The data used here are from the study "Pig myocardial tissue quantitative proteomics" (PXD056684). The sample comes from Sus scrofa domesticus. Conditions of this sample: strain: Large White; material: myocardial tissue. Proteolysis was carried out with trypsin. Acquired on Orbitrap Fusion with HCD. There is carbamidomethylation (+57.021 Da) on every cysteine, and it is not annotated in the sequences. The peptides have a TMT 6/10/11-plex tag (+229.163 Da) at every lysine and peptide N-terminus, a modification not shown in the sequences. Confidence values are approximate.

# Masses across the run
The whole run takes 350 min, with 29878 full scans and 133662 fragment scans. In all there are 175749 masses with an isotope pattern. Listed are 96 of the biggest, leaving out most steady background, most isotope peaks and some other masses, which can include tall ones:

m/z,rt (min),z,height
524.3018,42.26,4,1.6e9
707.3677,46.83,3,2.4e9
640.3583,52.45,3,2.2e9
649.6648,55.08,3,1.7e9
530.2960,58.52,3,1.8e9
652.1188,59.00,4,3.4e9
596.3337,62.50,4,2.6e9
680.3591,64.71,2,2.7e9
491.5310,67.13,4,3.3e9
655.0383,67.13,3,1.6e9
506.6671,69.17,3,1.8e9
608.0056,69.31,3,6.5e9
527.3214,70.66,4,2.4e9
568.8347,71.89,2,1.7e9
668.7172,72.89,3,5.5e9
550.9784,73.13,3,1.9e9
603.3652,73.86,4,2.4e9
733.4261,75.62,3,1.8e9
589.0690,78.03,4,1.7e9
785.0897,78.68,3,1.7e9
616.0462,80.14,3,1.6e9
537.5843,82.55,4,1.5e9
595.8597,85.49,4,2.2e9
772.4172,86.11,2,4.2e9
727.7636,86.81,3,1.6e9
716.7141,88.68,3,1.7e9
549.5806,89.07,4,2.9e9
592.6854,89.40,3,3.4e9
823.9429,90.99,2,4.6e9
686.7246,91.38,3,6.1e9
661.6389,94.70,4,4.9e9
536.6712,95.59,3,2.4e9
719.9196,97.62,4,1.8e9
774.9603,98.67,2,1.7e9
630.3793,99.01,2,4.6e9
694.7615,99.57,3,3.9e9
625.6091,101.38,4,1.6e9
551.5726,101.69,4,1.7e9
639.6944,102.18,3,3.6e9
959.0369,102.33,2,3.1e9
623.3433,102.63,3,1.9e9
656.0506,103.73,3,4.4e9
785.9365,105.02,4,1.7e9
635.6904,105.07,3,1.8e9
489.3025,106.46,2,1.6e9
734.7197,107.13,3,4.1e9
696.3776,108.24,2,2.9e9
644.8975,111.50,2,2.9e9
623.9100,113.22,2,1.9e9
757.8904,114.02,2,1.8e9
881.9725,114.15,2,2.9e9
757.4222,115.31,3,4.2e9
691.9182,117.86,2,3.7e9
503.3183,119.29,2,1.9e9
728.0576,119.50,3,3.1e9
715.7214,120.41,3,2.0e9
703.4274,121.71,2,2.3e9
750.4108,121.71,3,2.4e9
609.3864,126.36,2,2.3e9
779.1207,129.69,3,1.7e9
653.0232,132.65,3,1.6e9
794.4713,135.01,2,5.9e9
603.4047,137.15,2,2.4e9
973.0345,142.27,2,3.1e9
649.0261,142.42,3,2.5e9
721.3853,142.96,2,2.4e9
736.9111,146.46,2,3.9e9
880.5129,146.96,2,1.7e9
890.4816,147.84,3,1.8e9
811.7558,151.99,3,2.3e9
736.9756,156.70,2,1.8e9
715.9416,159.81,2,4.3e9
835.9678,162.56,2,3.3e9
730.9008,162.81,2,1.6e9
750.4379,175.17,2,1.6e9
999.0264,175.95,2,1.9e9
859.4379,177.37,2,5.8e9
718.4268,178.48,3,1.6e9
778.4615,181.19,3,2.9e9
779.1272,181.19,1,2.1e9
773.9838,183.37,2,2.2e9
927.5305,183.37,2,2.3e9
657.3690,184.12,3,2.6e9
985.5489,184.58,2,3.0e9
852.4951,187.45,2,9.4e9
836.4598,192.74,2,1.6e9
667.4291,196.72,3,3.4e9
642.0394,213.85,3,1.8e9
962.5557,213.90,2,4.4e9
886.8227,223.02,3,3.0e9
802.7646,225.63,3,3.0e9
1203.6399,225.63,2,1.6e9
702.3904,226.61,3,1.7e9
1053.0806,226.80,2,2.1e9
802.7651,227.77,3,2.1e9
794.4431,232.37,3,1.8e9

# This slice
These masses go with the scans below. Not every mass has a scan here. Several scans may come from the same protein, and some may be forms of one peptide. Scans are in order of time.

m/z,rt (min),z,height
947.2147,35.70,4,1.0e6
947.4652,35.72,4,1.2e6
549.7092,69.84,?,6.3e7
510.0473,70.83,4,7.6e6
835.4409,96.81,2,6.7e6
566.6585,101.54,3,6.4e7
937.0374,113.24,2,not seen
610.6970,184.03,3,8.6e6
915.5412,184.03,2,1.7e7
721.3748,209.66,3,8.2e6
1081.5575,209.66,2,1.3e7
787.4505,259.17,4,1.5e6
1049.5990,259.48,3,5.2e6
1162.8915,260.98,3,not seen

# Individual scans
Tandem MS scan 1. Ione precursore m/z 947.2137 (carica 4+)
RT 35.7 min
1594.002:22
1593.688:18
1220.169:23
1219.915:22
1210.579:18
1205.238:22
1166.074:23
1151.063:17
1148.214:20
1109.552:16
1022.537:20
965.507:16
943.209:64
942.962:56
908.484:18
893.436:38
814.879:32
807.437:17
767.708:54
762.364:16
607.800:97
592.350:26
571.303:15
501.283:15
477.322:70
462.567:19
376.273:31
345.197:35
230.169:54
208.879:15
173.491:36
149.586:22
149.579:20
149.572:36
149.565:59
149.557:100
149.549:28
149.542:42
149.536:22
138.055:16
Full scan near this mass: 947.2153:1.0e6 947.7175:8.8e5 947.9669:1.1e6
Peptide candidates:
#1 DSRPSQAAGDNQGDEAKDQTFSGGTSQDTK - probable, 90%
Protein: Thyroid hormone receptor-associated protein 3 (THRAP3, A0A4X1VYM7)
Assigned peaks:
1594.002:22 (unassigned)
1593.688:18 (unassigned)
1220.169:23 (unassigned)
1219.915:22 (unassigned)
1210.579:18 (unassigned)
1205.238:22 (unassigned)
1166.074:23 (unassigned)
1151.063:17 (b18^2+)
1148.214:20 (unassigned)
1109.552:16 (y9)
1022.537:20 (y8)
965.507:16 (y7)
943.209:64 (p-17^4+ 13C)
942.962:56 (p-17^4+)
908.484:18 (y6)
893.436:38 (unassigned)
814.879:32 (b14^2+)
807.437:17 (y5)
767.708:54 (b18^3+)
762.364:16 (unassigned)
607.800:97 (b10^2+)
592.350:26 (y3)
571.303:15 (b3-17)
501.283:15 (unassigned)
477.322:70 (y2)
462.567:19 (unassigned)
376.273:31 (y1)
345.197:35 (b1)
230.169:54 (intact tag)
208.879:15 (unassigned)
173.491:36 (unassigned)
149.586:22 (unassigned)
149.579:20 (unassigned)
149.572:36 (unassigned)
149.565:59 (unassigned)
149.557:100 (unassigned)
149.549:28 (unassigned)
149.542:42 (unassigned)
149.536:22 (unassigned)
138.055:16 (unassigned)

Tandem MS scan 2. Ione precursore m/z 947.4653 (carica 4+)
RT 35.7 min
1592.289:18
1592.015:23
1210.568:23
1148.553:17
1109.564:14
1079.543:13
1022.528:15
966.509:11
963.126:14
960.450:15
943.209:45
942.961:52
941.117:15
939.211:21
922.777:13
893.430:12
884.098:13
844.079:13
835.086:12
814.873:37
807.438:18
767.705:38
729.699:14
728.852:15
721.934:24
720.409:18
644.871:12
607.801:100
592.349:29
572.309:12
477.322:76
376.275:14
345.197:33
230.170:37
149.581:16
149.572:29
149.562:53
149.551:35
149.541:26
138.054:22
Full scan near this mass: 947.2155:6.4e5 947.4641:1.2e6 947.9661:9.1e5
Peptide candidates:
#1 DSRPSQAAGDNQGDEAKDQTFSGGTSQDTK with an M+1 precursor - probable, 90%
Protein: Thyroid hormone receptor-associated protein 3 (THRAP3, A0A4X1VYM7)
Assigned peaks:
1592.289:18 (unassigned)
1592.015:23 (unassigned)
1210.568:23 (unassigned)
1148.553:17 (unassigned)
1109.564:14 (y9)
1079.543:13 (y16^2+)
1022.528:15 (y8)
966.509:11 (unassigned)
963.126:14 (unassigned)
960.450:15 (unassigned)
943.209:45 (p-17^4+ 13C)
942.961:52 (p-17^4+)
941.117:15 (b23^3+)
939.211:21 (unassigned)
922.777:13 (unassigned)
893.430:12 (unassigned)
884.098:13 (unassigned)
844.079:13 (b20^3+)
835.086:12 (unassigned)
814.873:37 (b14^2+)
807.438:18 (y5)
767.705:38 (b18^3+)
729.699:14 (unassigned)
728.852:15 (b12^2+)
721.934:24 (unassigned)
720.409:18 (y4)
644.871:12 (unassigned)
607.801:100 (b10^2+)
592.349:29 (y3)
572.309:12 (unassigned)
477.322:76 (y2)
376.275:14 (y1)
345.197:33 (b1)
230.170:37 (intact tag)
149.581:16 (unassigned)
149.572:29 (unassigned)
149.562:53 (unassigned)
149.551:35 (unassigned)
149.541:26 (unassigned)
138.054:22 (unassigned)

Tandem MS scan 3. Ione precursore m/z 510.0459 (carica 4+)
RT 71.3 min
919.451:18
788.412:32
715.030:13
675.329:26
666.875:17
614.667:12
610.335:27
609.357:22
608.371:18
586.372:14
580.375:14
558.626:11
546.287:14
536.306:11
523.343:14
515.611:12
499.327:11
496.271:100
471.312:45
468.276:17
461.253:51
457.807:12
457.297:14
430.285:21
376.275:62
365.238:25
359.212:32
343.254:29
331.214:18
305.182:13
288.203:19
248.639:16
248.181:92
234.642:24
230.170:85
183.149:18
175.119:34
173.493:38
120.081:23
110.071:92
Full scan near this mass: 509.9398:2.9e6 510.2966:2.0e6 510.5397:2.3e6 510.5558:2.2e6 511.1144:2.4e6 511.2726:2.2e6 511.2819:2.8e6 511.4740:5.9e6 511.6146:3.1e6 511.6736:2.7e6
Peptide candidates:
#1 LQHPLGVTWDEKR - confident, 99%
Protein: NHL repeat-containing protein 2 (A0A8D1FWK4)
Assigned peaks:
919.451:18 (unassigned)
788.412:32 (int. WDEK)
715.030:13 (unassigned)
675.329:26 (unassigned)
666.875:17 (y9^2+)
614.667:12 (unassigned)
610.335:27 (y8^2+)
609.357:22 (unassigned)
608.371:18 (b3)
586.372:14 (unassigned)
580.375:14 (a3)
558.626:11 (unassigned)
546.287:14 (unassigned)
536.306:11 (unassigned)
523.343:14 (unassigned)
515.611:12 (unassigned)
499.327:11 (unassigned)
496.271:100 (unassigned)
471.312:45 (b2)
468.276:17 (unassigned)
461.253:51 (unassigned)
457.807:12 (unassigned)
457.297:14 (unassigned)
430.285:21 (unassigned)
376.275:62 (unassigned)
365.238:25 (unassigned)
359.212:32 (unassigned)
343.254:29 (b1)
331.214:18 (y3^2+)
305.182:13 (unassigned)
288.203:19 (unassigned)
248.639:16 (unassigned)
248.181:92 (unassigned)
234.642:24 (unassigned)
230.170:85 (intact tag)
183.149:18 (unassigned)
175.119:34 (y1)
173.493:38 (unassigned)
120.081:23 (unassigned)
110.071:92 (imm(H))

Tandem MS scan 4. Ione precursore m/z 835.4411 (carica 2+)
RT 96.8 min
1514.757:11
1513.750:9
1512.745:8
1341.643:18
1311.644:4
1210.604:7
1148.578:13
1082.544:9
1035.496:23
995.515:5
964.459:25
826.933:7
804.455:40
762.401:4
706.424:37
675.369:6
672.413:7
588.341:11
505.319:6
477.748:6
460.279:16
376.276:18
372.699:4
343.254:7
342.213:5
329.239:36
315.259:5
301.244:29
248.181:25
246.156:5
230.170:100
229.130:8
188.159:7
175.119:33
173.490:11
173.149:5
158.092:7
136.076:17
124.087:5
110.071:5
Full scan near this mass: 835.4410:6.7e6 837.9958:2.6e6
Peptide candidates:
#1 VQMSNDSM(ox)KR - unlikely, 35%
#2 VMQSNDSM(ox)KR - unlikely, 25%
The peaks leave doubt about the order of one residue pair.
Protein: Histone-lysine N-methyltransferase 2C (KMT2C, A0A8D1CPS9), if the peptide is right
Assigned peaks, taking the likeliest candidate:
1514.757:11 (unassigned)
1513.750:9 (unassigned)
1512.745:8 (unassigned)
1341.643:18 (y9)
1311.644:4 (unassigned)
1210.604:7 (unassigned)
1148.578:13 (unassigned)
1082.544:9 (y7)
1035.496:23 (unassigned)
995.515:5 (y6)
964.459:25 (unassigned)
826.933:7 (p-17^2+)
804.455:40 (unassigned)
762.401:4 (unassigned)
706.424:37 (unassigned)
675.369:6 (b4)
672.413:7 (unassigned)
588.341:11 (b3)
505.319:6 (unassigned)
477.748:6 (unassigned)
460.279:16 (unassigned)
376.276:18 (unassigned)
372.699:4 (unassigned)
343.254:7 (unassigned)
342.213:5 (unassigned)
329.239:36 (b1)
315.259:5 (unassigned)
301.244:29 (a1)
248.181:25 (unassigned)
246.156:5 (unassigned)
230.170:100 (intact tag)
229.130:8 (unassigned)
188.159:7 (unassigned)
175.119:33 (y1)
173.490:11 (unassigned)
173.149:5 (unassigned)
158.092:7 (y1-17)
136.076:17 (unassigned)
124.087:5 (unassigned)
110.071:5 (unassigned)

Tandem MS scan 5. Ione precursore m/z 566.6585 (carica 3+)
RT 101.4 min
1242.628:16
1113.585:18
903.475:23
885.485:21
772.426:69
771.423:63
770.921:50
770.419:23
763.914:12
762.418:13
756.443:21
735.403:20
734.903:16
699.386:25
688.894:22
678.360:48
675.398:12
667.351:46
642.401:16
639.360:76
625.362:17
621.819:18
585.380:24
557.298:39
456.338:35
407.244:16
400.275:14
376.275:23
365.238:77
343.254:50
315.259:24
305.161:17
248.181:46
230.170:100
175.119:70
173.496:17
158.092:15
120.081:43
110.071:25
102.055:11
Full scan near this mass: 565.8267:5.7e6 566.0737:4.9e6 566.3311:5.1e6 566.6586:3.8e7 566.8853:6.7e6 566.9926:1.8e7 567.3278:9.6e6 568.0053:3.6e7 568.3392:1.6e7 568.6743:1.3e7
Peptide candidates:
#1 LLAGPCTLSPQRR - probable, 90%
Protein: Family with sequence similarity 53 member A (A0A8D0XDX5)
Assigned peaks:
1242.628:16 (y11)
1113.585:18 (unassigned)
903.475:23 (unassigned)
885.485:21 (unassigned)
772.426:69 (unassigned)
771.423:63 (unassigned)
770.921:50 (unassigned)
770.419:23 (unassigned)
763.914:12 (unassigned)
762.418:13 (b12^2+)
756.443:21 (y6)
735.403:20 (unassigned)
734.903:16 (unassigned)
699.386:25 (unassigned)
688.894:22 (unassigned)
678.360:48 (y12^2+)
675.398:12 (unassigned)
667.351:46 (unassigned)
642.401:16 (unassigned)
639.360:76 (unassigned)
625.362:17 (unassigned)
621.819:18 (y11^2+)
585.380:24 (unassigned)
557.298:39 (unassigned)
456.338:35 (b2)
407.244:16 (unassigned)
400.275:14 (unassigned)
376.275:23 (unassigned)
365.238:77 (unassigned)
343.254:50 (b1)
315.259:24 (a1)
305.161:17 (unassigned)
248.181:46 (unassigned)
230.170:100 (intact tag)
175.119:70 (y1)
173.496:17 (unassigned)
158.092:15 (y1-17)
120.081:43 (unassigned)
110.071:25 (unassigned)
102.055:11 (unassigned)

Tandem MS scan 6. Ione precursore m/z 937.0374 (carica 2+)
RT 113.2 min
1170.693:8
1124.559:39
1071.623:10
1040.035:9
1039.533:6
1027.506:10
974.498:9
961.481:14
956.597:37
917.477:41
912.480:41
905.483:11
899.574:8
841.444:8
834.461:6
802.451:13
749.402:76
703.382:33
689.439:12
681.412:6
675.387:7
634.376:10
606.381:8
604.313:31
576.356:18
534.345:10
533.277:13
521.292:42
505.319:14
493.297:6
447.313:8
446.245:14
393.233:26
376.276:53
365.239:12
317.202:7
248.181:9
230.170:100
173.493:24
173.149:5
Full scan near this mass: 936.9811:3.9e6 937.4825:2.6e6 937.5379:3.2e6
Peptide candidates:
#1 SESAVVDGPILAEK - confident, 99%
Protein: NHL repeat-containing protein 2 (A0A8D1FWK4)
Assigned peaks:
1170.693:8 (y9)
1124.559:39 (unassigned)
1071.623:10 (y8)
1040.035:9 (unassigned)
1039.533:6 (unassigned)
1027.506:10 (unassigned)
974.498:9 (b8)
961.481:14 (unassigned)
956.597:37 (y7)
917.477:41 (b7)
912.480:41 (unassigned)
905.483:11 (unassigned)
899.574:8 (y6)
841.444:8 (unassigned)
834.461:6 (unassigned)
802.451:13 (b6)
749.402:76 (unassigned)
703.382:33 (b5)
689.439:12 (y4)
681.412:6 (unassigned)
675.387:7 (a5)
634.376:10 (unassigned)
606.381:8 (unassigned)
604.313:31 (b4)
576.356:18 (y3)
534.345:10 (unassigned)
533.277:13 (b3)
521.292:42 (unassigned)
505.319:14 (y2)
493.297:6 (unassigned)
447.313:8 (unassigned)
446.245:14 (b2)
393.233:26 (unassigned)
376.276:53 (y1)
365.239:12 (unassigned)
317.202:7 (b1)
248.181:9 (unassigned)
230.170:100 (intact tag)
173.493:24 (unassigned)
173.149:5 (unassigned)
Another precursor seems to contribute: YQIDPDACFSAK (2+, m/z 936.98): y2 447.31, b2 521.29, y3 534.35, b3 634.38, y4 681.41, b4 749.40, y5 841.44, y6 912.48, b6 961.48, y7 1027.51, y8 1124.56

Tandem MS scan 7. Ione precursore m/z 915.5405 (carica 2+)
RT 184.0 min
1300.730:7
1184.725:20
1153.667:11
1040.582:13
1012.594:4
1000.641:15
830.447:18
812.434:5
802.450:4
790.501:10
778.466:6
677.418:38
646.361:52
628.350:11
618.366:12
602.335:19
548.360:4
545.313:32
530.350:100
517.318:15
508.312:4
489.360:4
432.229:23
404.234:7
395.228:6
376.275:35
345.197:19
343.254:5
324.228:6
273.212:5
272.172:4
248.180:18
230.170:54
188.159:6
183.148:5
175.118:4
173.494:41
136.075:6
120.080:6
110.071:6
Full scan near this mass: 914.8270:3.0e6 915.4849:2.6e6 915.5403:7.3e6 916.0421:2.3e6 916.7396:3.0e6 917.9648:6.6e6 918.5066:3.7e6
Peptide candidates:
#1 DSLTPSPLLFPGK - confident, 99%
Protein: NHL repeat-containing protein 2 (A0A8D1FWK4)
Assigned peaks:
1300.730:7 (b10)
1184.725:20 (y9)
1153.667:11 (b9)
1040.582:13 (b8)
1012.594:4 (a8)
1000.641:15 (y7)
830.447:18 (b6)
812.434:5 (b6-18)
802.450:4 (a6)
790.501:10 (y5)
778.466:6 (unassigned)
677.418:38 (y4)
646.361:52 (b4)
628.350:11 (b4-18)
618.366:12 (a4)
602.335:19 (unassigned)
548.360:4 (unassigned)
545.313:32 (b3)
530.350:100 (y3)
517.318:15 (a3)
508.312:4 (int. PSPLL)
489.360:4 (unassigned)
432.229:23 (b2)
404.234:7 (a2)
395.228:6 (int. PSPL)
376.275:35 (y1)
345.197:19 (b1)
343.254:5 (unassigned)
324.228:6 (int. PLL)
273.212:5 (unassigned)
272.172:4 (unassigned)
248.180:18 (unassigned)
230.170:54 (intact tag)
188.159:6 (unassigned)
183.148:5 (unassigned)
175.118:4 (unassigned)
173.494:41 (unassigned)
136.075:6 (unassigned)
120.080:6 (imm(F))
110.071:6 (unassigned)

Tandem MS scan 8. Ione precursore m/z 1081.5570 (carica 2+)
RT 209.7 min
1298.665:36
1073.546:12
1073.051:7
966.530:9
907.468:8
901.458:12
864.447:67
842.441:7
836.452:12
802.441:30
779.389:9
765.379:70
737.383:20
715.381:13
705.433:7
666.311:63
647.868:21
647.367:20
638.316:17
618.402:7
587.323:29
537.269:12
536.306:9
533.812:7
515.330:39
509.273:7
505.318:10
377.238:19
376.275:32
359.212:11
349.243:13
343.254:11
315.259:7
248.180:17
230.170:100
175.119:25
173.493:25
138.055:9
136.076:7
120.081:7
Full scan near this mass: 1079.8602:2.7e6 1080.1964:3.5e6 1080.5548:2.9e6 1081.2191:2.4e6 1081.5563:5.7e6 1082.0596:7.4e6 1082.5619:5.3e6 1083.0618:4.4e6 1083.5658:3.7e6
Peptide candidates:
#1 FCEVVPGLNDTADNLLR - confident, 99%
Protein: Inositol-3-phosphate synthase 1 (ISYNA1, A0A0B8RVT0)
Assigned peaks:
1298.665:36 (y12)
1073.546:12 (p-17^2+ 13C)
1073.051:7 (p-17^2+)
966.530:9 (unassigned)
907.468:8 (unassigned)
901.458:12 (unassigned)
864.447:67 (b5)
842.441:7 (unassigned)
836.452:12 (a5)
802.441:30 (y7)
779.389:9 (unassigned)
765.379:70 (b4)
737.383:20 (a4)
715.381:13 (unassigned)
705.433:7 (unassigned)
666.311:63 (b3)
647.868:21 (unassigned)
647.367:20 (unassigned)
638.316:17 (a3)
618.402:7 (unassigned)
587.323:29 (unassigned)
537.269:12 (b2)
536.306:9 (unassigned)
533.812:7 (unassigned)
515.330:39 (y4)
509.273:7 (a2)
505.318:10 (unassigned)
377.238:19 (b1)
376.275:32 (unassigned)
359.212:11 (unassigned)
349.243:13 (a1)
343.254:11 (unassigned)
315.259:7 (unassigned)
248.180:17 (unassigned)
230.170:100 (intact tag)
175.119:25 (y1)
173.493:25 (unassigned)
138.055:9 (unassigned)
136.076:7 (unassigned)
120.081:7 (imm(F))

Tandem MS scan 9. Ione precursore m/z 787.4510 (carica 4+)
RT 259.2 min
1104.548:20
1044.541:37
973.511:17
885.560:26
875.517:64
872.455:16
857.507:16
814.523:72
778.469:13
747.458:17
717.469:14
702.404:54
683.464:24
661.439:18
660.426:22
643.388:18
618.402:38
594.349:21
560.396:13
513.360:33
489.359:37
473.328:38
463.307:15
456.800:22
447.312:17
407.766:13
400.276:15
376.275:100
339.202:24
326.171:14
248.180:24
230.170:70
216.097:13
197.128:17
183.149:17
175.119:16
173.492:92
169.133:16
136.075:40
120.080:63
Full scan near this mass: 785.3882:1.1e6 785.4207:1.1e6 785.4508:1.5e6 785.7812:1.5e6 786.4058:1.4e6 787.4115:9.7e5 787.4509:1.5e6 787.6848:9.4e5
Peptide candidates:
#1 GILFSQPLQITNTQQSYIAPVELK - probable, 90%
Protein: NHL repeat-containing protein 2 (A0A8D1FWK4)
Assigned peaks:
1104.548:20 (unassigned)
1044.541:37 (unassigned)
973.511:17 (unassigned)
885.560:26 (y6)
875.517:64 (b6)
872.455:16 (unassigned)
857.507:16 (b6-18)
814.523:72 (y5)
778.469:13 (unassigned)
747.458:17 (b5)
717.469:14 (y4)
702.404:54 (unassigned)
683.464:24 (unassigned)
661.439:18 (unassigned)
660.426:22 (b4)
643.388:18 (unassigned)
618.402:38 (y3)
594.349:21 (unassigned)
560.396:13 (unassigned)
513.360:33 (b3)
489.359:37 (y2)
473.328:38 (unassigned)
463.307:15 (unassigned)
456.800:22 (unassigned)
447.312:17 (unassigned)
407.766:13 (y5^2+)
400.276:15 (b2)
376.275:100 (y1)
339.202:24 (int. QPL)
326.171:14 (int. PVE)
248.180:24 (unassigned)
230.170:70 (intact tag)
216.097:13 (int. SQ)
197.128:17 (int. PV)
183.149:17 (unassigned)
175.119:16 (unassigned)
173.492:92 (unassigned)
169.133:16 (int. PV-28)
136.075:40 (imm(Y))
120.080:63 (imm(F))
Another precursor seems to contribute: MLLDPMGGIVMTNDGNAILR (3+, m/z 787.42): y1 175.12, y6 643.39, b4 702.40, y8 872.46, y9 973.51, b8 1044.54, y10 1104.55

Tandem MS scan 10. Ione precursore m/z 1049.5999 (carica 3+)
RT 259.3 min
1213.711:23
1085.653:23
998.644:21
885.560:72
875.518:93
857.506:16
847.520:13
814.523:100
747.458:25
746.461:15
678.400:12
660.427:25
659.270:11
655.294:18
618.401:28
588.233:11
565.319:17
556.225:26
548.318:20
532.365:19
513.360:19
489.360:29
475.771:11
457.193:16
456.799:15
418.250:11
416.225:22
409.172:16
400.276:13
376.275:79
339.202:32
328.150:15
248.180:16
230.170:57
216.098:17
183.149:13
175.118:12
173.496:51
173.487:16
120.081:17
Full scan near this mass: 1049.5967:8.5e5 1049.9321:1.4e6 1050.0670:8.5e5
The same neutral mass as scan 9, in a different charge state and at about the same time. Recurring here: that scan's b4, b5, b6, y1, y2, y3, y5 and y6.
Peptide candidates:
#1 GILFSQPLQITNTQQSYIAPVELK - confident, 99%
Protein: NHL repeat-containing protein 2 (A0A8D1FWK4)
Assigned peaks:
1213.711:23 (b9)
1085.653:23 (b8)
998.644:21 (y7)
885.560:72 (y6)
875.518:93 (b6)
857.506:16 (b6-18)
847.520:13 (a6)
814.523:100 (y5)
747.458:25 (b5)
746.461:15 (unassigned)
678.400:12 (unassigned)
660.427:25 (b4)
659.270:11 (unassigned)
655.294:18 (unassigned)
618.401:28 (y3)
588.233:11 (unassigned)
565.319:17 (unassigned)
556.225:26 (unassigned)
548.318:20 (unassigned)
532.365:19 (unassigned)
513.360:19 (b3)
489.360:29 (y2)
475.771:11 (unassigned)
457.193:16 (unassigned)
456.799:15 (unassigned)
418.250:11 (unassigned)
416.225:22 (unassigned)
409.172:16 (unassigned)
400.276:13 (b2)
376.275:79 (y1)
339.202:32 (int. QPL)
328.150:15 (unassigned)
248.180:16 (unassigned)
230.170:57 (intact tag)
216.098:17 (int. SQ)
183.149:13 (unassigned)
175.118:12 (unassigned)
173.496:51 (unassigned)
173.487:16 (unassigned)
120.081:17 (imm(F))

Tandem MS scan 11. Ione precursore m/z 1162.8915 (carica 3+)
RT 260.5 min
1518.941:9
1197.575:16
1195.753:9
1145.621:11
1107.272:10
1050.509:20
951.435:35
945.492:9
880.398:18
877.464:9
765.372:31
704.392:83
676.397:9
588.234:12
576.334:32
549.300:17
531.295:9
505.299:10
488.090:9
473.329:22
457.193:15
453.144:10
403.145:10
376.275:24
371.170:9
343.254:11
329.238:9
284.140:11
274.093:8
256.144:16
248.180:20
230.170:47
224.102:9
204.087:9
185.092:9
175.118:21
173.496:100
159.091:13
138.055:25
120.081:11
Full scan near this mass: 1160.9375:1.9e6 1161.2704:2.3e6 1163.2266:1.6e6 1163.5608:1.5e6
Peptide candidates:
#1 AGFAQPSGLSVASEDPWSCLFVADSESSTVR - probable, 90%
Protein: NHL repeat-containing protein 2 (A0A8D1FWK4)
Assigned peaks:
1518.941:9 (unassigned)
1197.575:16 (y11)
1195.753:9 (unassigned)
1145.621:11 (b10)
1107.272:10 (unassigned)
1050.509:20 (y10)
951.435:35 (y9)
945.492:9 (b8)
880.398:18 (y8)
877.464:9 (unassigned)
765.372:31 (y7)
704.392:83 (b5)
676.397:9 (a5)
588.234:12 (unassigned)
576.334:32 (b4)
549.300:17 (y5)
531.295:9 (y5-18)
505.299:10 (b3)
488.090:9 (unassigned)
473.329:22 (unassigned)
457.193:15 (unassigned)
453.144:10 (unassigned)
403.145:10 (int. ASED)
376.275:24 (unassigned)
371.170:9 (int. PWS)
343.254:11 (unassigned)
329.238:9 (unassigned)
284.140:11 (int. PW)
274.093:8 (unassigned)
256.144:16 (int. PW-28)
248.180:20 (unassigned)
230.170:47 (intact tag)
224.102:9 (unassigned)
204.087:9 (unassigned)
185.092:9 (int. PS)
175.118:21 (y1)
173.496:100 (unassigned)
159.091:13 (imm(W))
138.055:25 (unassigned)
120.081:11 (imm(F))

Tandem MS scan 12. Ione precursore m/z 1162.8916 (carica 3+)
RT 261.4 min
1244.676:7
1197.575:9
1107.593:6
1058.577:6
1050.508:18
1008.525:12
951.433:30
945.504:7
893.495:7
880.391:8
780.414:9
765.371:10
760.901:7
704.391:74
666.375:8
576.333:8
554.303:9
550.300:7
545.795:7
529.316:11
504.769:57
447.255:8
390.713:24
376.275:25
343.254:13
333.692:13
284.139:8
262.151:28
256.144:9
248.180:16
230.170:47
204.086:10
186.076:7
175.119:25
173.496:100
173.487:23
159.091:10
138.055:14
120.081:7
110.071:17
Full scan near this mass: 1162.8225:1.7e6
Same precursor as scan 11. Recurring here: scan 11's b5, b8, y1, y7, y8, y9, y10 and y11.
Peptide candidates:
#1 AGFAQPSGLSVASEDPWSCLFVADSESSTVR - probable, 90%
Protein: NHL repeat-containing protein 2 (A0A8D1FWK4)
Assigned peaks:
1244.676:7 (b11)
1197.575:9 (y11)
1107.593:6 (unassigned)
1058.577:6 (b9)
1050.508:18 (y10)
1008.525:12 (unassigned)
951.433:30 (y9)
945.504:7 (b8)
893.495:7 (unassigned)
880.391:8 (y8)
780.414:9 (unassigned)
765.371:10 (y7)
760.901:7 (unassigned)
704.391:74 (b5)
666.375:8 (unassigned)
576.333:8 (b4)
554.303:9 (unassigned)
550.300:7 (unassigned)
545.795:7 (unassigned)
529.316:11 (unassigned)
504.769:57 (unassigned)
447.255:8 (unassigned)
390.713:24 (unassigned)
376.275:25 (unassigned)
343.254:13 (unassigned)
333.692:13 (unassigned)
284.139:8 (unassigned)
262.151:28 (unassigned)
256.144:9 (unassigned)
248.180:16 (unassigned)
230.170:47 (intact tag)
204.086:10 (unassigned)
186.076:7 (unassigned)
175.119:25 (y1)
173.496:100 (unassigned)
173.487:23 (unassigned)
159.091:10 (imm(W))
138.055:14 (unassigned)
120.081:7 (imm(F))
110.071:17 (unassigned)

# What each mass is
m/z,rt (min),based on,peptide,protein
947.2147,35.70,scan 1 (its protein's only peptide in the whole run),DSRPSQAAGDNQGDEAKDQTFSGGTSQDTK,THRAP3 (rests on one peptide)
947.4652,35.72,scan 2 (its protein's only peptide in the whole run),DSRPSQAAGDNQGDEAKDQTFSGGTSQDTK with an M+1 precursor,THRAP3 (rests on one peptide)
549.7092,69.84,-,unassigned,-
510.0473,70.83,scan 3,LQHPLGVTWDEKR,NHL repeat-containing protein 2 (A0A8D1FWK4)
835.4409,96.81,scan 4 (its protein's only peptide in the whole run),VQMSNDSM(ox)KR (only a guess),"KMT2C, if the peptide is right (rests on one peptide)"
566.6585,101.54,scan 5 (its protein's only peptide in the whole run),LLAGPCTLSPQRR,Family with sequence similarity 53 member A (A0A8D0XDX5) (rests on one peptide)
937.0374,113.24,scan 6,SESAVVDGPILAEK,NHL repeat-containing protein 2 (A0A8D1FWK4)
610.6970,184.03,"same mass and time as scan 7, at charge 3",DSLTPSPLLFPGK,NHL repeat-containing protein 2 (A0A8D1FWK4)
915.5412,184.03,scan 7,DSLTPSPLLFPGK,NHL repeat-containing protein 2 (A0A8D1FWK4)
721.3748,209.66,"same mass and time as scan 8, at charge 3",FCEVVPGLNDTADNLLR,ISYNA1
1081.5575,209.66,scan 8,FCEVVPGLNDTADNLLR,ISYNA1
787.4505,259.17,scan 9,GILFSQPLQITNTQQSYIAPVELK,NHL repeat-containing protein 2 (A0A8D1FWK4)
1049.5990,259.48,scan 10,GILFSQPLQITNTQQSYIAPVELK,NHL repeat-containing protein 2 (A0A8D1FWK4)
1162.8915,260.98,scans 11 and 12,AGFAQPSGLSVASEDPWSCLFVADSESSTVR,NHL repeat-containing protein 2 (A0A8D1FWK4)

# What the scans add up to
- Scans 3, 6, 7, 9, 10, 11 and 12: 5 peptides of NHL repeat-containing protein 2 (A0A8D1FWK4). These scans cover residues 216-228, 407-437, 474-486, 574-587 and 699-722 of its 725 residues.